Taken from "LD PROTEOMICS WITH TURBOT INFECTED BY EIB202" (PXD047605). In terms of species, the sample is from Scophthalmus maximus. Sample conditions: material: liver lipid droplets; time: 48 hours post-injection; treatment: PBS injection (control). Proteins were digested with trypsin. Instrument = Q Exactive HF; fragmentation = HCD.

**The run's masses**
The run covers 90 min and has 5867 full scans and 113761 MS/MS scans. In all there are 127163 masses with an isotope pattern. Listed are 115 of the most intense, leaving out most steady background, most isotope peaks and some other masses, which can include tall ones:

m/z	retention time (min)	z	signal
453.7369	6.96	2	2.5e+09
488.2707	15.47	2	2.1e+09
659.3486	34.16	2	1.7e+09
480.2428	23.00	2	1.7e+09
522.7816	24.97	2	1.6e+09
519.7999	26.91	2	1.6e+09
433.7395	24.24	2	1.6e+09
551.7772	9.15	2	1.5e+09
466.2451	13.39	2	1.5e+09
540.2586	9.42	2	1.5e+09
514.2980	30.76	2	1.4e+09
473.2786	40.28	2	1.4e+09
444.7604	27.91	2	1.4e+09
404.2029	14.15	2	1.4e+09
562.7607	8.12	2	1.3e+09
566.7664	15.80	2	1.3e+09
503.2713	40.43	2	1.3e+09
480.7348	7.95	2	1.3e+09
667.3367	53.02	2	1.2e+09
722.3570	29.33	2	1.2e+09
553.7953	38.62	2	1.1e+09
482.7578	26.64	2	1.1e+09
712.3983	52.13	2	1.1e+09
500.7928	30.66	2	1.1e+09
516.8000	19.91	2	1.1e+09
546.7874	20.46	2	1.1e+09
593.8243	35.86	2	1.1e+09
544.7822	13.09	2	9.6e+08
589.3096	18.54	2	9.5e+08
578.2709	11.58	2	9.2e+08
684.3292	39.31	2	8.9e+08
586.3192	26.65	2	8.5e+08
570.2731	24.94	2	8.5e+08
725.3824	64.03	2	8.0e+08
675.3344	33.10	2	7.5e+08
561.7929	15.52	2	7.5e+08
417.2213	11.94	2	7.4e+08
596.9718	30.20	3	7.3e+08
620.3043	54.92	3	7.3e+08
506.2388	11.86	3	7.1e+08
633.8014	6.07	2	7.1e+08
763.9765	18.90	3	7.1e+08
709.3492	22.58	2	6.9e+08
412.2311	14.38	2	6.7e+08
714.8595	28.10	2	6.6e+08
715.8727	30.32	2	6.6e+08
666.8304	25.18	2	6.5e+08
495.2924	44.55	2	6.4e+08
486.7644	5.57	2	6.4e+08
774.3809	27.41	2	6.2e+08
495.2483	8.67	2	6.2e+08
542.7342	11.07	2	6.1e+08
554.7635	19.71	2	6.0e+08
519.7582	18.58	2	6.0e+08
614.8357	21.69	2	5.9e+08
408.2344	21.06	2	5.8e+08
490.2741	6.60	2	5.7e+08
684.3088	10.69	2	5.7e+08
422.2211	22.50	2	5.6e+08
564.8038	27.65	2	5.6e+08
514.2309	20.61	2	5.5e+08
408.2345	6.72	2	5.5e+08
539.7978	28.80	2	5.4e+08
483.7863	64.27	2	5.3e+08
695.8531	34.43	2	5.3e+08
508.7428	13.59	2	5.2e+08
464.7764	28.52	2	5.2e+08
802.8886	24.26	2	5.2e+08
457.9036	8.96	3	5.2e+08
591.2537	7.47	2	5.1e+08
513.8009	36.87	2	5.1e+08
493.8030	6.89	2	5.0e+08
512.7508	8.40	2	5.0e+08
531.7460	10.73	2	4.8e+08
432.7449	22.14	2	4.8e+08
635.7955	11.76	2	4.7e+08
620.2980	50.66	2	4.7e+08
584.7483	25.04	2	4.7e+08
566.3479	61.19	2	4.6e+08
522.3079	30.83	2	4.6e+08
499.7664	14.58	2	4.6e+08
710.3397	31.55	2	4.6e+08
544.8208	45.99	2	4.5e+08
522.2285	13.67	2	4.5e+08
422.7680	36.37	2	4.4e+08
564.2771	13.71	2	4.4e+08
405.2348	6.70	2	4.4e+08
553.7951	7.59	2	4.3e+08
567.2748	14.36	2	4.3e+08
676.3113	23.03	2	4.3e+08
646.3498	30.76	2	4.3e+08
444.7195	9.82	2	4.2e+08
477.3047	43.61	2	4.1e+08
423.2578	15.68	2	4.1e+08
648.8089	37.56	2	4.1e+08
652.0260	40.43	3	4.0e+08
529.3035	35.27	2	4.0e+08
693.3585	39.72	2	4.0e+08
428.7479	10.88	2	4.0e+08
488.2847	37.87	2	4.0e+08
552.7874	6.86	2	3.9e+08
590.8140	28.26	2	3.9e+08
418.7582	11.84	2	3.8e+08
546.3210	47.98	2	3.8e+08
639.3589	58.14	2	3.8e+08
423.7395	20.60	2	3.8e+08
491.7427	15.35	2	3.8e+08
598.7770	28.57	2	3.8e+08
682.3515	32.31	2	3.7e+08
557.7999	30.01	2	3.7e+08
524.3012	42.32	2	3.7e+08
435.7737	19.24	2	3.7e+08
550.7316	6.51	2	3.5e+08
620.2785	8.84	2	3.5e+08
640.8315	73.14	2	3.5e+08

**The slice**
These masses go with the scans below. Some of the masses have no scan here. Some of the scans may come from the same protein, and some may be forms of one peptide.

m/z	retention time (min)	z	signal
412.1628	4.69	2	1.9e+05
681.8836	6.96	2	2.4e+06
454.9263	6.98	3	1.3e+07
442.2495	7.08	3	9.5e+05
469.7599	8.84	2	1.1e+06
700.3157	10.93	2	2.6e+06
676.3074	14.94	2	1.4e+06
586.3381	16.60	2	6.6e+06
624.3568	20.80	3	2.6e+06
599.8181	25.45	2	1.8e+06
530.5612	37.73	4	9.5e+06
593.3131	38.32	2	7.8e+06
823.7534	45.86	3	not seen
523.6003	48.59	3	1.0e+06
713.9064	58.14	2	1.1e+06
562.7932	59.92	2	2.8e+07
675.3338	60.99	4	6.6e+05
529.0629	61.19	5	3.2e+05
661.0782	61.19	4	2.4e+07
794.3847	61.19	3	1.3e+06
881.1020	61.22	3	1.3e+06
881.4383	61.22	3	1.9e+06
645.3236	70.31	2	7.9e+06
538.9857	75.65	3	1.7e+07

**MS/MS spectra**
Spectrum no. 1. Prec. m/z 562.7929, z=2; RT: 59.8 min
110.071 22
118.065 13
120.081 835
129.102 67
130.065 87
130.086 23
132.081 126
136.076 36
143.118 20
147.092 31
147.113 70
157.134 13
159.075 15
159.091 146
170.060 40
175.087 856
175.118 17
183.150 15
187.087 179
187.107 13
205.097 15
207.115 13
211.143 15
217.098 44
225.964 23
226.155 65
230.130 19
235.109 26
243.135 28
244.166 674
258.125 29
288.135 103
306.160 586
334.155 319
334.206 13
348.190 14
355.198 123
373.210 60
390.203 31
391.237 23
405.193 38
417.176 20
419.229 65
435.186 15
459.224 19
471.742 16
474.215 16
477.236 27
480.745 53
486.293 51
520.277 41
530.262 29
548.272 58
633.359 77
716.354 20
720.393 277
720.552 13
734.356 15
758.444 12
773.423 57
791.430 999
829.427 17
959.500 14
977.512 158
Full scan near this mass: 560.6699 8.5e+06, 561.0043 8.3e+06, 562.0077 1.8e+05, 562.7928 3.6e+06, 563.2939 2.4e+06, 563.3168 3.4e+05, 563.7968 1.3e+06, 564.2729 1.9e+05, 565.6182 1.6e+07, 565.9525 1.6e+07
Interpreted peaks:
  791.430 y7+
  120.081 immonium F
  244.166 y2+
  306.160 a2+
  334.155 b2+
  720.393 y6+
  977.512 y8+
  159.091 immonium W
  355.198 y3-H2O+
  633.359 y5+
  147.113 y1+
  129.102 y1-H2O+
  419.229 internal ASFL
  226.155 y2-H2O+
  373.210 y3+
  773.423 y7-H2O+
  480.745 y8-NH3++
  486.293 y4+
  217.098 internal SF-H2O
  405.193 b3+
  390.203 internal FLE
  258.125 internal WA
  243.135 internal LE
  477.236 internal SFLE
  235.109 internal SF
  130.086 y1-NH3+
  230.130 internal WA-CO
  474.215 b4-H2O+
  159.075 internal AS
  959.500 y8-H2O+
  348.190 internal SFL
  207.115 internal SF-CO
Putative peptide: FWASFLEPK
Probability correct: 99%
From: NADH dehydrogenase [ubiquinone] 1 beta subcomplex subunit 6 (ndufb6, A0A8D3BX27)

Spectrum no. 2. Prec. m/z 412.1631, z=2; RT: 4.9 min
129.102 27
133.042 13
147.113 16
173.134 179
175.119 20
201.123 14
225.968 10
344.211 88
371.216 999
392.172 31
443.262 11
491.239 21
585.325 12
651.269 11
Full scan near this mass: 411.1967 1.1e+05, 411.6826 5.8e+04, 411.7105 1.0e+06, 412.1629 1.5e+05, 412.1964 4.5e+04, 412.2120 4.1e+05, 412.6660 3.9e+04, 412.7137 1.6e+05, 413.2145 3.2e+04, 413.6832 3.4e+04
Interpreted peaks:
  392.172 y3+
  491.239 y4+
  175.119 y1+
  133.042 immonium C(cam)
  651.269 y5+
Putative peptide: GDC[Carbamidomethyl]VC[Carbamidomethyl]GR
Probability correct: 90%
From: Integrin beta (SMAX5B_021658, A0A2U9CCQ7)

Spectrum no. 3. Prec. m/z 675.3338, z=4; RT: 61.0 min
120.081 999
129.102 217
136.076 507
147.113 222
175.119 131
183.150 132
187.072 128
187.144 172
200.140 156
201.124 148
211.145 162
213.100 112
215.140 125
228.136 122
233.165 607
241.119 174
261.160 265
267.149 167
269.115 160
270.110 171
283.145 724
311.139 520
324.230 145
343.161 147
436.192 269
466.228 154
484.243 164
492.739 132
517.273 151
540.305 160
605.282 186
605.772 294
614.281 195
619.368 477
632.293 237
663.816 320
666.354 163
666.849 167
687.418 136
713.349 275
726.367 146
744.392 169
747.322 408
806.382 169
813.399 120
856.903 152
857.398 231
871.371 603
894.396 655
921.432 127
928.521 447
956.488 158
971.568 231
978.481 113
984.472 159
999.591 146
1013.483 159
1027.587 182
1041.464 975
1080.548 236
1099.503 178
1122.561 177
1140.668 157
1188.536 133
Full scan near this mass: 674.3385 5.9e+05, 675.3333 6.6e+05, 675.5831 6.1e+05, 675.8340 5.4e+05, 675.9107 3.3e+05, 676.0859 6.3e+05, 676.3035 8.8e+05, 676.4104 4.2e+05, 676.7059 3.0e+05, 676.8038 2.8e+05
Interpreted peaks:
  120.081 immonium F
  233.165 a2+
  871.371 y7+
  663.816 y11++
  605.772 y10-NH3++
  713.349 y12++
  436.192 y7++
  261.160 b2+
  857.398 y15++ isotope
  614.281 y10++
  605.282 y10-H2O++
  1099.503 y9+
  270.110 internal PGD
  806.382 y14++
  744.392 b7+
  484.243 internal PGDTI
  984.472 y8+
  856.903 y15++
  343.161 internal VQD
  492.739 y8++
  921.432 y16++
  813.399 y22+++
  213.100 y1+
Putative peptide: LFPGDTILETGEVVQDLPETHGHH[Carbamidomethyl]
Probability correct: 70%
Other contenders: another sequence or form [30%]
From: NADH dehydrogenase [ubiquinone] 1 beta subcomplex subunit 6 (ndufb6, A0A8D3BX27), if the peptide is right

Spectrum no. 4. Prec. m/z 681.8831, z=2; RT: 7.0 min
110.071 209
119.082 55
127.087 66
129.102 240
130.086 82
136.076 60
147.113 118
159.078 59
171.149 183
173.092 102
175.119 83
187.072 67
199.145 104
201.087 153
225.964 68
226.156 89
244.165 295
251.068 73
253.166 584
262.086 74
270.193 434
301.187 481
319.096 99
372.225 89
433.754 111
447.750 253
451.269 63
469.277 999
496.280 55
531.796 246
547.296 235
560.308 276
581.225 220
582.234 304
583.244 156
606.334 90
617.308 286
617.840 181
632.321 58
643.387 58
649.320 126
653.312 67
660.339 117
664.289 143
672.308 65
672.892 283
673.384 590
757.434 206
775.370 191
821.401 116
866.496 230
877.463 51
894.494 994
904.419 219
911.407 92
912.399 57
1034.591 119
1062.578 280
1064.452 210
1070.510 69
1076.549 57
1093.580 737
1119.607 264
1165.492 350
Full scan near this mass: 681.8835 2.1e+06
Interpreted peaks:
  469.277 y5+
  894.494 b7+
  1093.580 y10+
  253.166 b2-NH3+
  301.187 y3+
  270.193 b2+
  244.165 y2+
  1062.578 b9+
  560.308 b10++
  1119.607 b10+
  447.750 b7++
  531.796 b9++
  129.102 y1-H2O+
  547.296 y10++
  866.496 a7+
  110.071 immonium H
  757.434 b6+
  1034.591 a9+
  147.113 y1+
  606.334 y6+
  226.156 y2-H2O+
  372.225 y4+
  130.086 y1-NH3+
  136.076 immonium Y
  643.387 b5+
  1076.549 y10-NH3+
  496.280 b8++
  877.463 b7-NH3+
Putative peptide: LRPLYNHPAGPK
Probability correct: 99%
From: Mitochondrial pyruvate carrier (MPC2, A0A2U9CBY8)

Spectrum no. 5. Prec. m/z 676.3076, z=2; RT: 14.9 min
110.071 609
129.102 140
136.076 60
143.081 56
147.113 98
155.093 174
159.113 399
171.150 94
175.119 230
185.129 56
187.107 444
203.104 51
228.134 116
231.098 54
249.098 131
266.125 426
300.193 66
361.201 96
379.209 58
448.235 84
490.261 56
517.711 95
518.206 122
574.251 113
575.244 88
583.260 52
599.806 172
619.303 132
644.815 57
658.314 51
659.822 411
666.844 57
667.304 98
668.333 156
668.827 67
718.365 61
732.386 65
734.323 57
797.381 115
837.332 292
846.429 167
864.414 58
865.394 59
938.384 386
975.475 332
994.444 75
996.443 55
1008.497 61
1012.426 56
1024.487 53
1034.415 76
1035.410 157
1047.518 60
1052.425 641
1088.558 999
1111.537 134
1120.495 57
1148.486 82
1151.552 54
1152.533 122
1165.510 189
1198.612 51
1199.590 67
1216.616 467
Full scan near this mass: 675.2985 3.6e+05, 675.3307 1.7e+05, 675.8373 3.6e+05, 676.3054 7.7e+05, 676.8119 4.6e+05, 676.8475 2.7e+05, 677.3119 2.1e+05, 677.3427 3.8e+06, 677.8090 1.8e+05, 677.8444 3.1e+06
Interpreted peaks:
  1052.425 y8+
  187.107 b2+
  159.113 a2+
  938.384 y7+
  837.332 y6+
  175.119 y1+
  1165.510 y9+
  1035.410 y8-NH3+
  518.206 y8-NH3++
  574.251 y9-H2O++
  667.304 precursor-H2O++
  517.711 y8-H2O++
  448.235 y3+
  1148.486 y9-NH3+
  1034.415 y8-H2O+
  300.193 b3+
  583.260 y9++
Putative peptide: SVINTC[Carbamidomethyl]NDC[Carbamidomethyl]IR
Probability correct: 99%
From: Integrin beta (SMAX5B_021658, A0A2U9CCQ7)

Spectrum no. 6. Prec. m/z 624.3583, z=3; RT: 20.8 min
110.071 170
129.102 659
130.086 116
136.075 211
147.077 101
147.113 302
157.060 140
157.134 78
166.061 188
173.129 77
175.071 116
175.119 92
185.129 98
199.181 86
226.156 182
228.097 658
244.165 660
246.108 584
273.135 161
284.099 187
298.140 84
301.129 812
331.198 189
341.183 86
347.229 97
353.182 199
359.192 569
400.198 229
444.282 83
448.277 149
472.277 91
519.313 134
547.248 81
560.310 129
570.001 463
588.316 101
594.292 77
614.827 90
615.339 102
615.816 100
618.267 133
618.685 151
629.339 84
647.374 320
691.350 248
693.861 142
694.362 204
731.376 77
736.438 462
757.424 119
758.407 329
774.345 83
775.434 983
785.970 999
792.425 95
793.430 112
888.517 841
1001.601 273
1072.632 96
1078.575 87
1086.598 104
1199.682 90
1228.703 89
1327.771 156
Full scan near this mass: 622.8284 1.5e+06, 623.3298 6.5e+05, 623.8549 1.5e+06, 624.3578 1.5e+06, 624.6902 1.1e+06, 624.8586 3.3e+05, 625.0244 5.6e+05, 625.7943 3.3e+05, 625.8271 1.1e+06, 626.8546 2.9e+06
Interpreted peaks:
  785.970 y14++
  301.129 b2+
  244.165 y2+
  129.102 y1-H2O+
  570.001 y15+++
  736.438 y13++
  147.113 y1+
  400.198 b3+
  136.075 immonium Y
  694.362 b12++ isotope
  226.156 y2-H2O+
  110.071 immonium H
  273.135 a2+
  618.685 precursor-NH3+++
  693.861 b12++
  130.086 y1-NH3+
  629.339 b11++
Putative peptide: YHVATRPYGIVELKPK
Probability correct: 90%
From: NADH dehydrogenase [ubiquinone] 1 beta subcomplex subunit 6 (ndufb6, A0A8D3BX27)

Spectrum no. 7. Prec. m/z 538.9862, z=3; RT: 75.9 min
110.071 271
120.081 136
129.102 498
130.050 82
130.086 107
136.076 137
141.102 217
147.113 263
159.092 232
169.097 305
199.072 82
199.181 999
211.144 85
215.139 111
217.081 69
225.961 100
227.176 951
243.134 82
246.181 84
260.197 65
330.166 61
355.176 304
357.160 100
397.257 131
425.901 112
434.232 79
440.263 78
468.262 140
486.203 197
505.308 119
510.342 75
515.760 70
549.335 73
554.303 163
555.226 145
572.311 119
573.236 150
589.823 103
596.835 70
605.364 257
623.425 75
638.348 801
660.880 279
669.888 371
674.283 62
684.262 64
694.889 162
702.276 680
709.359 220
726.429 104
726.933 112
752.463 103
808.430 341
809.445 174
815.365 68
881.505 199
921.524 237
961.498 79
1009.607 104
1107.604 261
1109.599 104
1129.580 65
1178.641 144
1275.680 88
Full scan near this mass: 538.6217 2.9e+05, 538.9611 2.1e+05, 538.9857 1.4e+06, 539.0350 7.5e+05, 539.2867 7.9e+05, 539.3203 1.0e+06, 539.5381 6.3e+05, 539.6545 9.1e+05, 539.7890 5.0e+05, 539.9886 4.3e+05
Interpreted peaks:
  199.181 a2+
  227.176 b2+
  638.348 y10++
  129.102 y1-H2O+
  808.430 y6+
  169.097 internal PA
  355.176 internal PAW
  110.071 immonium H
  147.113 y1+
  1107.604 y8+
  921.524 y7+
  159.092 immonium W
  709.359 y5+
  141.102 internal PA-CO
  554.303 y8++
  694.889 y11++
  1178.641 y9+
  468.262 internal IPAW
  136.076 immonium Y
  572.311 y4+
  425.901 y10+++
  130.086 y1-NH3+
  589.823 y9++
  1275.680 y10+
  211.144 internal IP
  246.181 y2+
Putative peptide: LLIPAWIVHYYVK
Probability correct: 99%
From: NADH dehydrogenase [ubiquinone] 1 beta subcomplex subunit 6 (ndufb6, A0A8D3BX27)
Likely co-fragmented peptide: MNLESEIESLKEELIHLK (4+, m/z 539.54): y2+ 260.197, y3+ 397.257, y4+ 510.342, y5+ 623.425, y6+ 752.463, y7+ 881.505, y8+ 1009.607

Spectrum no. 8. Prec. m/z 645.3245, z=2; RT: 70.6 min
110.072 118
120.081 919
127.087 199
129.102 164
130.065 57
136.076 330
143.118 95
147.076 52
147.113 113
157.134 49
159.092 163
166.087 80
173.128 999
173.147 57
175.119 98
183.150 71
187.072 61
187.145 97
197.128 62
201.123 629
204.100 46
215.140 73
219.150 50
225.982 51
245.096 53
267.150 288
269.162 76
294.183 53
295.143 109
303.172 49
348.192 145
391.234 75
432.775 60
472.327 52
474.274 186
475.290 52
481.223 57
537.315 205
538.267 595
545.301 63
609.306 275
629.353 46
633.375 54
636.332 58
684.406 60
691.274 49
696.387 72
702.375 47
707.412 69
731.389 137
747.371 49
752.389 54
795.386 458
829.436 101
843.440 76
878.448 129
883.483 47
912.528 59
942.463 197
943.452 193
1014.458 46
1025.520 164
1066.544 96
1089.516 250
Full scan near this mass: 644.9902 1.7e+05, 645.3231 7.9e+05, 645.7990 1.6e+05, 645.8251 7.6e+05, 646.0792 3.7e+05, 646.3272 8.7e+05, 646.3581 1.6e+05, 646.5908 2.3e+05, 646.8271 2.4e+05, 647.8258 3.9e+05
Interpreted peaks:
  173.128 a2+
  120.081 immonium F
  201.123 b2+
  538.267 y4+
  795.386 y6+
  267.150 internal FF-CO
  609.306 y5+
  1089.516 y8+
  942.463 y7+
  474.274 y4-CH4SO+
  1025.520 y8-CH4SO+
  129.102 y1-H2O+
  159.092 immonium W
  348.192 b3+
  731.389 y6-CH4SO+
  147.113 y1+
  295.143 internal FF
  481.223 internal FFW
  752.389 b6+
  294.183 y2+
  245.096 internal PM[Oxidation]
Putative peptide: TVFFWAPM[Oxidation]FK
Probability correct: 99%
From: Mitochondrial pyruvate carrier (MPC2, A0A2U9CBY8)

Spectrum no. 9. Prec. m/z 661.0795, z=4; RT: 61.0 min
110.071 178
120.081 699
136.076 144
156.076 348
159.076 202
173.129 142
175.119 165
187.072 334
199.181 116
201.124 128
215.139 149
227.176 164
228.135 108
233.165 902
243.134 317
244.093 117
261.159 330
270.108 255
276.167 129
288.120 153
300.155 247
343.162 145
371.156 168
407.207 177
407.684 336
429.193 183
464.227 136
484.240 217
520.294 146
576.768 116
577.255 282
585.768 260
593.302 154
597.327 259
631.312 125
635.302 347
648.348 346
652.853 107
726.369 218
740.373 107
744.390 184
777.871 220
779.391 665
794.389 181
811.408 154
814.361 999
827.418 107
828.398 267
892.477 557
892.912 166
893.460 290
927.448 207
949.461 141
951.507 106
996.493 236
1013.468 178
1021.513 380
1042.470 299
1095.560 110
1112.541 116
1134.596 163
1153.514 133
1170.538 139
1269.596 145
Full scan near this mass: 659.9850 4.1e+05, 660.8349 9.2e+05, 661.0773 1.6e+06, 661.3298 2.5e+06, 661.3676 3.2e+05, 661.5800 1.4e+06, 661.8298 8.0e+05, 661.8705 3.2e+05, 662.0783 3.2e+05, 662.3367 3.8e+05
Interpreted peaks:
  814.361 y7+
  233.165 a2+
  120.081 immonium F
  156.076 y1+
  635.302 y11++
  407.684 y7++
  187.072 internal GE
  261.159 b2+
  243.134 internal LE
  1042.470 y9+
  577.255 y10-NH3++
  828.398 y15++
  585.768 y10++
  597.327 internal PGDTIL
  270.108 internal PGD
  777.871 y14++
  726.369 b7-H2O+
  484.240 internal PGDTI
  927.448 y8+
  159.076 internal TG
  744.390 b7+
  794.389 y22+++
  110.071 immonium H
  371.156 internal PGDT
  892.912 y16++
  227.176 internal IL
  288.120 internal ETG
  215.139 internal TI
  343.162 internal VQD
  1269.596 y11+
  949.461 y17++
  1170.538 y10+
  464.227 y8++
  1153.514 y10-NH3+
  631.312 b6+
  244.093 internal QD
  199.181 internal IL-CO
  576.768 y10-H2O++
  228.135 internal VQ
Putative peptide: LFPGDTILETGEVVQDLPETHGHH
Probability correct: 99%
From: NADH dehydrogenase [ubiquinone] 1 beta subcomplex subunit 6 (ndufb6, A0A8D3BX27)

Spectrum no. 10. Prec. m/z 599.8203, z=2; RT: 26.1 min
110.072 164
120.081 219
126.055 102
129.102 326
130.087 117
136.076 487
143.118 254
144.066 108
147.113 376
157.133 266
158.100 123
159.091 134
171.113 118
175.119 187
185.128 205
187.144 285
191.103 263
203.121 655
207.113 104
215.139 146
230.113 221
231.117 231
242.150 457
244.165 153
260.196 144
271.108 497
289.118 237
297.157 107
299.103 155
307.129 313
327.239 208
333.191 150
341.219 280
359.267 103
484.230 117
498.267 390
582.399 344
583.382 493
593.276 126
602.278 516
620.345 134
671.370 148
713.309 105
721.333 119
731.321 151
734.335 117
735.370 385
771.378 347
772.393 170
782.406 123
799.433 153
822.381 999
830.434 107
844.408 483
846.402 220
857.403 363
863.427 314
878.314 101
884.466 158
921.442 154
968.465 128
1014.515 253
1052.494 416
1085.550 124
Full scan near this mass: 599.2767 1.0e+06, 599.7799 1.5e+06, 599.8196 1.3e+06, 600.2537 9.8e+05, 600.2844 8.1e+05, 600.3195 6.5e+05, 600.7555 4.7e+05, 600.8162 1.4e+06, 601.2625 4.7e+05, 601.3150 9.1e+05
Interpreted peaks:
  602.278 y5+
  844.408 y7+
  242.150 b3+
  147.113 y1+
  129.102 y1-H2O+
  157.133 a2+
  1014.515 y9+
  185.128 b2+
  731.321 y6+
  1085.550 y10+
  130.087 y1-NH3+
  713.309 y6-H2O+
Putative peptide: LAGILEPNDEK
Probability correct: 99%
From: Integrin beta (SMAX5B_021658, A0A2U9CCQ7)

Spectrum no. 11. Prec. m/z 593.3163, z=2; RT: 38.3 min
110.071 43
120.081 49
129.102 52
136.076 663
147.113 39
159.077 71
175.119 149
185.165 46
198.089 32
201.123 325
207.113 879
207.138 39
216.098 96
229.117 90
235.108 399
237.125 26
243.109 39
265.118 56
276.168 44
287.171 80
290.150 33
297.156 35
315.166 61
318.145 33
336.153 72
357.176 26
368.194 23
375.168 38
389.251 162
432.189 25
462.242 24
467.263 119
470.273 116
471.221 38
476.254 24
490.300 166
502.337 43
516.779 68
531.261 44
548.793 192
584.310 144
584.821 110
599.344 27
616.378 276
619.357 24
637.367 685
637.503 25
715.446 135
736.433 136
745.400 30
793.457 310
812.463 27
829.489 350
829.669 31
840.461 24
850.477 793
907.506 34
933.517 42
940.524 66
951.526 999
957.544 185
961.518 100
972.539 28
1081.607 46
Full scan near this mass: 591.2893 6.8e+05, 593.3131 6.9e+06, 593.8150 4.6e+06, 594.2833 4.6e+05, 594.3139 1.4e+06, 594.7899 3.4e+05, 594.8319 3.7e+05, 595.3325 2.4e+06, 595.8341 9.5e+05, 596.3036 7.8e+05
Interpreted peaks:
  951.526 y9+
  207.113 a2+
  850.477 y8+
  637.367 y5+
  136.076 immonium Y
  235.108 b2+
  793.457 y7+
  548.793 y10-H2O++
  490.300 y4+
  389.251 y3+
  175.119 y1+
  584.310 precursor-H2O++
  736.433 y6+
  467.263 y9-H2O++
  216.098 internal TGG
  336.153 b3+
  159.077 internal TG
  315.166 internal TGGV
  265.118 internal YT
  120.081 immonium F
  276.168 y2+
  531.261 b6-H2O+
  933.517 y9-H2O+
  375.168 b4-H2O+
  318.145 b3-H2O+
  198.089 internal TGG-H2O
  237.125 internal YT-CO
  432.189 b5-H2O+
  619.357 y5-H2O+
Putative peptide: AYTGGVFTLTR
Probability correct: 99%
From: NADH dehydrogenase [ubiquinone] 1 beta subcomplex subunit 6 (ndufb6, A0A8D3BX27)
Likely co-fragmented peptide: DLQNVNITLR (2+, m/z 593.33): b2+ 229.117, b3+ 357.176, b4+ 471.221, y4+ 502.337, y5+ 616.378, y6+ 715.446, y7+ 829.489, y8+ 957.544

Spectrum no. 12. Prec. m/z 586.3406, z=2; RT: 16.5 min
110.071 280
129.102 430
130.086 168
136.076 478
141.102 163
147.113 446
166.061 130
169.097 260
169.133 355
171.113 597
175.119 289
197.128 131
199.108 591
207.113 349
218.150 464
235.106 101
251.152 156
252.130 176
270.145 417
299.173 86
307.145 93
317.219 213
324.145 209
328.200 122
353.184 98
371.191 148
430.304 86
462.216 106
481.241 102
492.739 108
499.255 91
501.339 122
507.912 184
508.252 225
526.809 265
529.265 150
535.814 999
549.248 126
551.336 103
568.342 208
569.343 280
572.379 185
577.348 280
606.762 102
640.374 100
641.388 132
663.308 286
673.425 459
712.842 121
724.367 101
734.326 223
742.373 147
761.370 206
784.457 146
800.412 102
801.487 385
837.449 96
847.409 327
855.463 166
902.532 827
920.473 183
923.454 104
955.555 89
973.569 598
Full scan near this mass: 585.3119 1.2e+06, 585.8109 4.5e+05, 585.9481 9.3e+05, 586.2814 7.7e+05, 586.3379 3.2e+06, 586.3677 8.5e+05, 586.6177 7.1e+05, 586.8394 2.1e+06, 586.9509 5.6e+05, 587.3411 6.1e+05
Interpreted peaks:
  535.814 y11++
  902.532 y9+
  973.569 y10+
  171.113 a2+
  199.108 b2+
  218.150 y2+
  673.425 y7+
  147.113 y1+
  129.102 y1-H2O+
  270.145 b3+
  801.487 y8+
  526.809 y11-H2O++
  169.097 internal PA
  317.219 y3+
  572.379 y6+
  130.086 y1-NH3+
  855.463 b9+
  141.102 internal PA-CO
  371.191 b4+
  742.373 b8+
  784.457 y8-NH3+
  501.339 y5+
  481.241 b5-H2O+
  724.367 b8-H2O+
  353.184 b4-H2O+
  837.449 b9-H2O+
  499.255 b5+
  955.555 y10-H2O+
  430.304 y4+
Putative peptide: TPATQTAALVAK
Probability correct: 99%
From: 5-phosphohydroxy-L-lysine phospho-lyase (F2P81_007654, A0A6A4T3H8)

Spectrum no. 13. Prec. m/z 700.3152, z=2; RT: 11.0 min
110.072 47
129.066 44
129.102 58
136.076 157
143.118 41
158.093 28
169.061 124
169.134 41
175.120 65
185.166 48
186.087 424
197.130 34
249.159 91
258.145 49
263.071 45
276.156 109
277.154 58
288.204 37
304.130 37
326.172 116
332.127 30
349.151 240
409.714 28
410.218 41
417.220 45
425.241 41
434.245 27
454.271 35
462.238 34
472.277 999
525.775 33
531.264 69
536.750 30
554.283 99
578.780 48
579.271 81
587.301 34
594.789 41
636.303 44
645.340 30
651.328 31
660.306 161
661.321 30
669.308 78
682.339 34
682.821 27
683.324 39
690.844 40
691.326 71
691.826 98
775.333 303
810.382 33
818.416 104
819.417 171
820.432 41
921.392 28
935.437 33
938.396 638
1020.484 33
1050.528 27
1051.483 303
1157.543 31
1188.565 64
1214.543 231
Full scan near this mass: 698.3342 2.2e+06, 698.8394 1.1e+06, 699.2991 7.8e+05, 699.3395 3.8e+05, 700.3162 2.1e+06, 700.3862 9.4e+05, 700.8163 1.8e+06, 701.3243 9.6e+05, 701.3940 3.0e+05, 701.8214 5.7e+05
Interpreted peaks:
  938.396 y7+
  186.087 b2+
  1051.483 y8+
  775.333 y6+
  349.151 b3+
  1214.543 y9+
  660.306 y5+
  136.076 immonium Y
  169.061 b2-NH3+
  249.159 internal YL-CO
  531.264 y4+
  175.120 y1+
  277.154 internal YL
  417.220 y3+
  462.238 b4+
  332.127 b3-NH3+
  158.093 a2+
Putative peptide: GQYLYDENNQR
Probability correct: 99%
From: 5-phosphohydroxy-L-lysine phospho-lyase (F2P81_007654, A0A6A4T3H8)

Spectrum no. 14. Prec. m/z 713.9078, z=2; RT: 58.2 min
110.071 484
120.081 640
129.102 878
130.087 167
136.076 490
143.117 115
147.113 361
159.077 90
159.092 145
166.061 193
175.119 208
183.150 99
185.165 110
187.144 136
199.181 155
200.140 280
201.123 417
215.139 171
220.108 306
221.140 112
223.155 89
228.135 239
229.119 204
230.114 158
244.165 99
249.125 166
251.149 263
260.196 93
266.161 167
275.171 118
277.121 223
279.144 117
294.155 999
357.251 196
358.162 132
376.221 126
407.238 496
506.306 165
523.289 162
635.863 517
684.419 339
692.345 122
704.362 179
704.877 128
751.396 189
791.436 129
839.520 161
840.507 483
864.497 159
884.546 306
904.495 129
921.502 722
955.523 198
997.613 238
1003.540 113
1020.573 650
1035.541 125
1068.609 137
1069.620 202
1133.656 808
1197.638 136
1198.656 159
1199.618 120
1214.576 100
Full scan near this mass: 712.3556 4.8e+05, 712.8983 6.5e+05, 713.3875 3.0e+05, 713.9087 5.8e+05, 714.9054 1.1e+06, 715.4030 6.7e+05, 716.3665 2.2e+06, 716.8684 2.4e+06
Interpreted peaks: no ion series assigned
Putative peptide: unassigned

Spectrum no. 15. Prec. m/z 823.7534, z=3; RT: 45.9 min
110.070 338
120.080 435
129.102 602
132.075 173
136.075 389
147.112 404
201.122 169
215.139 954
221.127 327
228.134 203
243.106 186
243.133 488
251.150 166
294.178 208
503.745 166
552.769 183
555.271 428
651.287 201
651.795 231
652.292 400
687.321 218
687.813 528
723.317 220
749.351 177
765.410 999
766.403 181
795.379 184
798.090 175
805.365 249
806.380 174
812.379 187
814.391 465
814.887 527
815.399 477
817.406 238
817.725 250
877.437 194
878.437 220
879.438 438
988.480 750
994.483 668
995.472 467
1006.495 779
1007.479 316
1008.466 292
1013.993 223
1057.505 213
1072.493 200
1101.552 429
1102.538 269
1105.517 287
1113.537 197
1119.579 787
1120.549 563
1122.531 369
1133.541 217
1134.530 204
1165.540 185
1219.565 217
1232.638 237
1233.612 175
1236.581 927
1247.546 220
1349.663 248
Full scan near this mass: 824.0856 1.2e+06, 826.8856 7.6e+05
Interpreted peaks:
  765.410 y7+
  215.139 a2+
  1236.581 y11+
  1119.579 b10+
  1006.495 b9+
  988.480 b9-H2O+
  994.483 y9+
  129.102 y1-H2O+
  243.133 b2+
  879.438 y8+
  120.080 immonium F
  1101.552 b10-H2O+
  555.271 y5+
  147.112 y1+
  1122.531 y10+
  110.070 immonium H
  1105.517 y10-NH3+
  1102.538 b10-NH3+
  817.725 precursor-NH3+++
  1349.663 y12+
  817.406 precursor-H2O+++
  1232.638 b11+
  878.437 b8+
  1219.565 y11-NH3+
  294.178 y2+
  228.134 internal IN
  1113.537 y20++
  243.106 internal NQ
  552.769 y10-H2O++
  201.122 internal IS
  503.745 b9++
Putative peptide: EIISPHNSQIINQDNPLSSSFK as its M+1 isotope
Probability correct: 99%
From: Integrin beta (SMAX5B_021658, A0A2U9CCQ7)

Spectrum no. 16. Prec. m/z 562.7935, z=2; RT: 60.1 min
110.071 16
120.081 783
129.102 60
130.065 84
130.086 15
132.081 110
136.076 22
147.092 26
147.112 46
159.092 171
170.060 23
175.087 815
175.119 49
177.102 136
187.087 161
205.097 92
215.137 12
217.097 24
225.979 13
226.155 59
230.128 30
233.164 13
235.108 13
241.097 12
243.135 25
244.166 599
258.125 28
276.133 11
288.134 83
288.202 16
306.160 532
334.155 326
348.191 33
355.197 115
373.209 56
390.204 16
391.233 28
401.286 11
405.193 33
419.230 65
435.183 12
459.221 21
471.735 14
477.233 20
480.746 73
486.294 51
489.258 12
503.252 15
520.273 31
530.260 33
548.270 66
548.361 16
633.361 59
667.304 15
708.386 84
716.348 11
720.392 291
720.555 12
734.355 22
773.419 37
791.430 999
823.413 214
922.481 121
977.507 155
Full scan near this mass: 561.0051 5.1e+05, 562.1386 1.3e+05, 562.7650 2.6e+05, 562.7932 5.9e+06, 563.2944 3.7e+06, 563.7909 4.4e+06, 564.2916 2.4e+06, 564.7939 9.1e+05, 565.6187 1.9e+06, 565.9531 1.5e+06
Same precursor as scan 1 and at about the same time. The peaks in common include that scan's y1+, y2+, y3+, y4+, y5+, y6+, y7+ and y8+.
Interpreted peaks:
  791.430 y7+
  120.081 immonium F
  244.166 y2+
  306.160 a2+
  334.155 b2+
  720.392 y6+
  159.092 immonium W
  977.507 y8+
  355.197 y3-H2O+
  480.746 y8-NH3++
  419.230 internal ASFL
  129.102 y1-H2O+
  633.361 y5+
  226.155 y2-H2O+
  373.209 y3+
  486.294 y4+
  147.112 y1+
  773.419 y7-H2O+
  348.191 internal SFL
  405.193 b3+
  230.128 internal WA-CO
  258.125 internal WA
  243.135 internal LE
  217.097 internal SF-H2O
  477.233 internal SFLE
  390.204 internal FLE
  130.086 y1-NH3+
  235.108 internal SF
  489.258 y8++
  215.137 internal LE-CO
Putative peptide: FWASFLEPK
Probability correct: 99%
From: NADH dehydrogenase [ubiquinone] 1 beta subcomplex subunit 6 (ndufb6, A0A8D3BX27)

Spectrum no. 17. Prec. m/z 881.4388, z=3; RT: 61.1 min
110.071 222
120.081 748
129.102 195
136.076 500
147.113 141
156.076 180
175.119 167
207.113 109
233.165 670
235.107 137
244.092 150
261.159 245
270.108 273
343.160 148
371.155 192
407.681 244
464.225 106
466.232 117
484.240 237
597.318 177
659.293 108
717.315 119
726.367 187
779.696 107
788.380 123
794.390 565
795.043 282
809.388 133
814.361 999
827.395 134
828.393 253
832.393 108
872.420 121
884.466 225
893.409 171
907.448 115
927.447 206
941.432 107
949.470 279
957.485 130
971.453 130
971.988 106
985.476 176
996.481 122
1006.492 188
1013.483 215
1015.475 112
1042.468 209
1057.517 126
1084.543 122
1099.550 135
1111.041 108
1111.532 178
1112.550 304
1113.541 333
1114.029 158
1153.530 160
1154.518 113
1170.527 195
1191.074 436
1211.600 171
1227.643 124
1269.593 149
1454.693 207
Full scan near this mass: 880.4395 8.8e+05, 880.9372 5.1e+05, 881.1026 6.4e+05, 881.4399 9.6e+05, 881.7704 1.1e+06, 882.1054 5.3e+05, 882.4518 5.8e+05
Interpreted peaks:
  814.361 y7+
  120.081 immonium F
  233.165 a2+
  1191.074 y22++
  949.470 y17++
  270.108 internal PGD
  828.393 y15++
  261.159 b2+
  407.681 y7++
  484.240 internal PGDTI
  110.071 immonium H
  1042.468 y9+
  927.447 y8+
  1170.527 y10+
  371.155 internal PGDT
  156.076 y1+
  1114.029 y20++
  1269.593 y11+
  343.160 internal VQD
  717.315 y6+
  659.293 internal PETHGH
  464.225 y8++
Putative peptide: LFPGDTILETGEVVQDLPETHGHH as its M+1 isotope
Probability correct: 90%
From: NADH dehydrogenase [ubiquinone] 1 beta subcomplex subunit 6 (ndufb6, A0A8D3BX27)

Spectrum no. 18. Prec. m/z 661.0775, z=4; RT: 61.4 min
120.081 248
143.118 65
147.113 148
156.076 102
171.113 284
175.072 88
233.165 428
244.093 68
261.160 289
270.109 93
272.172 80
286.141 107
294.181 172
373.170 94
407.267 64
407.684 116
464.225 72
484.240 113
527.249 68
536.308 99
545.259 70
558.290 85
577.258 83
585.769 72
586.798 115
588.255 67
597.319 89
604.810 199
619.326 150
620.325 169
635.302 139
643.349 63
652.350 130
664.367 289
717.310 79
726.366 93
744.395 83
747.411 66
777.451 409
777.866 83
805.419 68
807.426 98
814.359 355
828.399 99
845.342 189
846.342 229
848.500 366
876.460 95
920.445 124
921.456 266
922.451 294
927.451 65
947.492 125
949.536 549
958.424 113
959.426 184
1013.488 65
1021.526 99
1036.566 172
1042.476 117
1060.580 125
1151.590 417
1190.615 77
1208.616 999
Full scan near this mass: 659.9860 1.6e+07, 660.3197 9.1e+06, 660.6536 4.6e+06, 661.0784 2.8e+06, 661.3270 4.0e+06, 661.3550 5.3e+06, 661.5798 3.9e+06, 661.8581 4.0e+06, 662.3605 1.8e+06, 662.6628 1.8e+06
The same precursor as scan 9 and at about the same time. Recurring here: that scan's y7++, y8+, y8++, y9+, y10++, y11++, y14++ and y15++.
Interpreted peaks:
  233.165 a2+
  814.359 y7+
  261.160 b2+
  120.081 immonium F
  635.302 y11++
  1042.476 y9+
  407.684 y7++
  484.240 internal PGDTI
  286.141 internal GEV
  156.076 y1+
  828.399 y15++
  270.109 internal PGD
  577.258 y10-NH3++
  744.395 b7+
  777.866 y14++
  717.310 y6+
  464.225 y8++
  585.769 y10++
  588.255 y5+
  927.451 y8+
Putative peptide: LFPGDTILETGEVVQDLPETHGHH
Probability correct: 99%
From: NADH dehydrogenase [ubiquinone] 1 beta subcomplex subunit 6 (ndufb6, A0A8D3BX27)
Likely co-fragmented peptide: GHYTEGAELVDSVMDVVR (3+, m/z 659.65): y5+ 619.326, y7+ 805.419, b8+ 845.342, b9+ 958.424

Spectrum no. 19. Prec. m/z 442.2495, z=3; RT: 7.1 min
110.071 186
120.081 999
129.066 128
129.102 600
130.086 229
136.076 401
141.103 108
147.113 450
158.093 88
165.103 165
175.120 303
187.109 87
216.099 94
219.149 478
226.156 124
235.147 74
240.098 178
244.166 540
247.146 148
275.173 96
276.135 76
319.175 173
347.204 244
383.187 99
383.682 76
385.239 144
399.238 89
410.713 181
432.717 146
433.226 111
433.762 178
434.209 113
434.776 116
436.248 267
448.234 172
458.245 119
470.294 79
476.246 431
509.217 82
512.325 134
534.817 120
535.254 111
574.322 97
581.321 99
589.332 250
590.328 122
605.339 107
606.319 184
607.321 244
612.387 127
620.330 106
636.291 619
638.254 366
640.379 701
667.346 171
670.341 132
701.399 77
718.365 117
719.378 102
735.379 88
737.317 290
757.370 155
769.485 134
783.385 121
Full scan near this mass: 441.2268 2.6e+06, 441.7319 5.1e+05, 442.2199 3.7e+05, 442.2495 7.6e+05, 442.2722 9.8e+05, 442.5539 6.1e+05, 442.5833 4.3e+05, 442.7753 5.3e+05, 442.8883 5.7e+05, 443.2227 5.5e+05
Interpreted peaks:
  129.102 y1-H2O+
  147.113 y1+
  436.248 precursor-H2O+++
  130.086 y1-NH3+
  240.098 b2-NH3+
  385.239 y6++
  769.485 y6+
  590.328 y10-NH3++
  534.817 y9++
  434.776 y7++
  275.173 y2+
  470.294 y8++
Putative peptide: QQEAVQLRPQK
Probability correct: 90%
From: Integrin beta (SMAX5B_021658, A0A2U9CCQ7)

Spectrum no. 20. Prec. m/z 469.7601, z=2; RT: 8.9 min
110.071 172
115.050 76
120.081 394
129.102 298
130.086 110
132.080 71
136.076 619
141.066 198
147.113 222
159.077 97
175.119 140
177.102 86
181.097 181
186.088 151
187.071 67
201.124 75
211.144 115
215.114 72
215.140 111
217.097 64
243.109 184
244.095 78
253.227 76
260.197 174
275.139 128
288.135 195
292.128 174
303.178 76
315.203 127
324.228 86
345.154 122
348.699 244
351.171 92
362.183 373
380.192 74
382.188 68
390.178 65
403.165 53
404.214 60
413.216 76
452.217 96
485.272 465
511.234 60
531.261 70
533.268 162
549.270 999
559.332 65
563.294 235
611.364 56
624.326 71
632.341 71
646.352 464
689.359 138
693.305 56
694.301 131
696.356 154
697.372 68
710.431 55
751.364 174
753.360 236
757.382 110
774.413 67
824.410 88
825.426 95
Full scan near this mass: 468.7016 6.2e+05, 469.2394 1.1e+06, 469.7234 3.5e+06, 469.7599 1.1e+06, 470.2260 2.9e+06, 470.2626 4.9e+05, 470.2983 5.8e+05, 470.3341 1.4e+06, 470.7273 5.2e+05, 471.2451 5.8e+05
Interpreted peaks:
  362.183 b3-H2O+
  129.102 y1-H2O+
  348.699 y6++
  147.113 y1+
  110.071 immonium H
  315.203 y3+
  215.140 a2+
  130.086 y1-NH3+
  825.426 y7+
  413.216 y7++
  201.124 y2-NH3+
  380.192 b3+
  624.326 b5+
  559.332 y5+
  404.214 y7-H2O++
  511.234 b4+
Putative peptide: IEHMLPAK
Probability correct: 99%
From: Mitochondrial pyruvate carrier (MPC2, A0A2U9CBY8)
Likely co-fragmented peptide: GGAGFPTGM[Oxidation]K (2+, m/z 469.72): b2+ 115.050, b3+ 186.088, b4+ 243.109, y3+ 351.171, b5+ 390.178, y4+ 452.217, y5+ 549.270, y7+ 753.360

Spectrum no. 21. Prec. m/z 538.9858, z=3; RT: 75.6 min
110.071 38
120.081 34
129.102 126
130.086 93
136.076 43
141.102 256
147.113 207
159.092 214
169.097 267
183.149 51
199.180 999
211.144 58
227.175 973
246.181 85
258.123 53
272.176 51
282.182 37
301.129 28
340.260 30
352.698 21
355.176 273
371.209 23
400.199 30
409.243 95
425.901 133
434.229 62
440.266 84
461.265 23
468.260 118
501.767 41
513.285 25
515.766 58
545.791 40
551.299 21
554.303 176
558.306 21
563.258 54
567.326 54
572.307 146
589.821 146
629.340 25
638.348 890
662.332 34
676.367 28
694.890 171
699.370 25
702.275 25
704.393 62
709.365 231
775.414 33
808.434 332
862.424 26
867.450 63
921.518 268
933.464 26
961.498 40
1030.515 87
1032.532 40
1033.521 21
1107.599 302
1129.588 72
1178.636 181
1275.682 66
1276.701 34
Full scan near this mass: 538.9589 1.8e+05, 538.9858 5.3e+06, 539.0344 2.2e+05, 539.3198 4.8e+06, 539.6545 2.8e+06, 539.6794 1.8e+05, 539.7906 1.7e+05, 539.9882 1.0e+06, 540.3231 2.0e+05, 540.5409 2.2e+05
Same precursor as scan 7 and at about the same time. Shared peaks include scan 7's y8+, y8++, y9+, y9++, y10+, y10++, y10+++ and y11++.
Interpreted peaks:
  199.180 a2+
  227.175 b2+
  638.348 y10++
  808.434 y6+
  1107.599 y8+
  355.176 internal PAW
  921.518 y7+
  169.097 internal PA
  141.102 internal PA-CO
  709.365 y5+
  159.092 immonium W
  147.113 y1+
  1178.636 y9+
  554.303 y8++
  694.890 y11++
  572.307 y4+
  589.821 y9++
  425.901 y10+++
  129.102 y1-H2O+
  468.260 internal IPAW
  409.243 y3+
  130.086 y1-NH3+
  246.181 y2+
  1275.682 y10+
  211.144 internal IP
  567.326 internal PAWIV
  563.258 internal VHYY
  258.123 internal AW
  183.149 internal IP-CO
  136.076 immonium Y
  545.791 y8-NH3++
  110.071 immonium H
  282.182 internal IPA
  340.260 b3+
  400.199 internal VHY
  301.129 internal HY
  513.285 internal IVHY
  371.209 internal AWI
  461.265 y7++
Putative peptide: LLIPAWIVHYYVK
Probability correct: 99%
From: NADH dehydrogenase [ubiquinone] 1 beta subcomplex subunit 6 (ndufb6, A0A8D3BX27)

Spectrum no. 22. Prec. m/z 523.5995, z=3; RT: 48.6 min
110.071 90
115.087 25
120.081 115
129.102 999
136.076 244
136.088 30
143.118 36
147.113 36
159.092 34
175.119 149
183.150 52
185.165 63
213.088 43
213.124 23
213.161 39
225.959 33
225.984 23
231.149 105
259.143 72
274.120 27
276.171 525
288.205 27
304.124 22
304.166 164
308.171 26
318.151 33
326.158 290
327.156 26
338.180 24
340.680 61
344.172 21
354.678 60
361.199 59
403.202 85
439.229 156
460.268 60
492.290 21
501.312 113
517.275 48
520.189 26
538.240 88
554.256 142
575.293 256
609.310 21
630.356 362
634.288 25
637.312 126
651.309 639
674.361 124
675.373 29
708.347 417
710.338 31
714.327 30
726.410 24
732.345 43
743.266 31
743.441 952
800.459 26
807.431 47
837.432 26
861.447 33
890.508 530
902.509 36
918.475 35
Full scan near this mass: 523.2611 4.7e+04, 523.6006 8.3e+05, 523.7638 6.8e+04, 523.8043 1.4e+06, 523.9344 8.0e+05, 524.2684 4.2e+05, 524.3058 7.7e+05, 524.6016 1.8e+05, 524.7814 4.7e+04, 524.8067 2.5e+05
Interpreted peaks:
  651.309 y5+
  708.347 b6+
  326.158 y5++
  136.076 immonium Y
  439.229 y3+
  175.119 y1+
  554.256 y4+
  637.312 b5+
  110.071 immonium H
  538.240 b4+
  403.202 b7++
  354.678 b6++
  918.475 b8+
  159.092 immonium W
  861.447 y7+
  274.120 a2+
  308.171 internal HVA
  634.288 y5-NH3+
  338.180 y2+
  609.310 a5+
Putative peptide: DWVHVAPLPDTYR
Probability correct: 99%
From: 5-phosphohydroxy-L-lysine phospho-lyase (F2P81_007654, A0A6A4T3H8)
Likely co-fragmented peptide: HQVEYLGLLENVR (3+, m/z 523.95): y4+ 517.275, y5+ 630.356, y6+ 743.441, y7+ 800.459

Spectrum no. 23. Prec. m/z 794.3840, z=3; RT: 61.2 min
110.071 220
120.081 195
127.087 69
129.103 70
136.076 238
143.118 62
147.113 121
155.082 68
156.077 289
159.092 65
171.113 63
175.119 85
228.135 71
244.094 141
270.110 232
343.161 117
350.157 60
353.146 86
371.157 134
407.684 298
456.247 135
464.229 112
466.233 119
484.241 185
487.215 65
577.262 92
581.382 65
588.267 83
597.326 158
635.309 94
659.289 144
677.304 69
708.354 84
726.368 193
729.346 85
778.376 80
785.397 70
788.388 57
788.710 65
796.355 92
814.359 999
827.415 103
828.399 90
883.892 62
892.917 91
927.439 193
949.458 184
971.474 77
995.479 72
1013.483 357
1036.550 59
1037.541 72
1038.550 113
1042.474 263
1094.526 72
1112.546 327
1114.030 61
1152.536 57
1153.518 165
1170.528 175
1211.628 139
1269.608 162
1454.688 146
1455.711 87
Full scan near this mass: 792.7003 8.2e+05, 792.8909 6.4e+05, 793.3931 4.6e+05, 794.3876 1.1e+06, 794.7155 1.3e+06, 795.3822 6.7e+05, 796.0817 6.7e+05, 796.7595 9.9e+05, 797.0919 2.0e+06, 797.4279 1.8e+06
Against scan 18, the neutral mass is about 260.15 Da lighter. The two peak together, so the shorter may have broken off the longer in the ion source. Recurring here: scan 18's y5+, y7+, y7++, y8+, y8++, y9+, y11++ and y15++. Moved by the same mass: scan 18's b7+ to 484.241 (b5+ here).
Interpreted peaks:
  814.359 y7+
  1013.483 b10+
  1112.546 b11+
  407.684 y7++
  156.077 y1+
  1042.474 y9+
  270.110 b3+
  110.071 immonium H
  927.439 y8+
  726.368 b7+
  484.241 b5+
  949.458 y17++
  1170.528 y10+
  1153.518 y10-NH3+
  1269.608 y11+
  597.326 b6+
  1454.688 b14+
  659.289 internal PETHGH
  244.094 internal QD
  1211.628 b12+
  456.247 a5+
  371.157 b4+
  466.233 b5-H2O+
  343.161 a4+
  464.229 y8++
  827.415 b8+
  635.309 y11++
  796.355 y7-H2O+
  577.262 y10-NH3++
  892.917 y16++
  828.399 y15++
  353.146 b4-H2O+
  708.354 b7-H2O+
  588.267 y5+
  995.479 b10-H2O+
  1094.526 b11-H2O+
  228.135 internal VQ
  127.087 a2+
  155.082 b2+
  788.710 precursor-NH3+++
  487.215 y4+
  1114.030 y20++
  350.157 y3+
  1152.536 y10-H2O+
  788.388 precursor-H2O+++
Putative peptide: PGDTILETGEVVQDLPETHGHH
Probability correct: 99%
From: NADH dehydrogenase [ubiquinone] 1 beta subcomplex subunit 6 (ndufb6, A0A8D3BX27)

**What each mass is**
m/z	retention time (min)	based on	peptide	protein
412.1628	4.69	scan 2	GDC[Carbamidomethyl]VC[Carbamidomethyl]GR	Integrin beta (A0A2U9CCQ7)
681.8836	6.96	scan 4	LRPLYNHPAGPK	MPC2
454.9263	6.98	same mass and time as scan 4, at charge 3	LRPLYNHPAGPK	MPC2
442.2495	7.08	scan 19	QQEAVQLRPQK	Integrin beta (A0A2U9CCQ7)
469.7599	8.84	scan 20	IEHMLPAK	MPC2
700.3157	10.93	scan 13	GQYLYDENNQR	5-phosphohydroxy-L-lysine phospho-lyase (A0A6A4T3H8)
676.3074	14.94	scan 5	SVINTC[Carbamidomethyl]NDC[Carbamidomethyl]IR	Integrin beta (A0A2U9CCQ7)
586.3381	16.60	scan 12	TPATQTAALVAK	5-phosphohydroxy-L-lysine phospho-lyase (A0A6A4T3H8)
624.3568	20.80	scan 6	YHVATRPYGIVELKPK	ndufb6
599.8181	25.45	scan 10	LAGILEPNDEK	Integrin beta (A0A2U9CCQ7)
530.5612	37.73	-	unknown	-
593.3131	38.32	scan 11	AYTGGVFTLTR	ndufb6
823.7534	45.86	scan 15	EIISPHNSQIINQDNPLSSSFK as its M+1 isotope	Integrin beta (A0A2U9CCQ7)
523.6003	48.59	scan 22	DWVHVAPLPDTYR	5-phosphohydroxy-L-lysine phospho-lyase (A0A6A4T3H8)
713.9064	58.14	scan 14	unknown	-
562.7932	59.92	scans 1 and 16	FWASFLEPK	ndufb6
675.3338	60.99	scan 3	LFPGDTILETGEVVQDLPETHGHH[Carbamidomethyl] (uncertain)	ndufb6, if the peptide is right
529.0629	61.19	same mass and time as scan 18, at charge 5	LFPGDTILETGEVVQDLPETHGHH	ndufb6
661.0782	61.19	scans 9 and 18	LFPGDTILETGEVVQDLPETHGHH	ndufb6
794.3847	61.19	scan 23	PGDTILETGEVVQDLPETHGHH	ndufb6
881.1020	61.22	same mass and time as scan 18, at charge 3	LFPGDTILETGEVVQDLPETHGHH	ndufb6
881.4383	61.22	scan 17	LFPGDTILETGEVVQDLPETHGHH as its M+1 isotope	ndufb6
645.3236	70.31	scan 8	TVFFWAPM[Oxidation]FK	MPC2
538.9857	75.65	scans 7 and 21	LLIPAWIVHYYVK	ndufb6

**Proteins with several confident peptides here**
- Scans 1, 6, 7, 9, 11, 16, 17, 18, 21 and 23: 6 peptides of NADH dehydrogenase [ubiquinone] 1 beta subcomplex subunit 6 (ndufb6, A0A8D3BX27). These scans cover residues 46-54 and 64-127 of its 127 residues. Scan 3 may belong here too.
- Scans 2, 5, 10, 15 and 19: 5 peptides of Integrin beta (SMAX5B_021658, A0A2U9CCQ7). These scans cover residues 117-127, 166-198, 372-382 and 606-612 of its 866 residues.
- Scans 4, 8 and 20: 3 peptides of Mitochondrial pyruvate carrier (MPC2, A0A2U9CBY8). These scans cover residues 15-44 of its 126 residues.
- Scans 12, 13 and 22: 3 peptides of 5-phosphohydroxy-L-lysine phospho-lyase (F2P81_007654, A0A6A4T3H8). These scans cover residues 81-91, 205-217 and 421-432 of its 523 residues.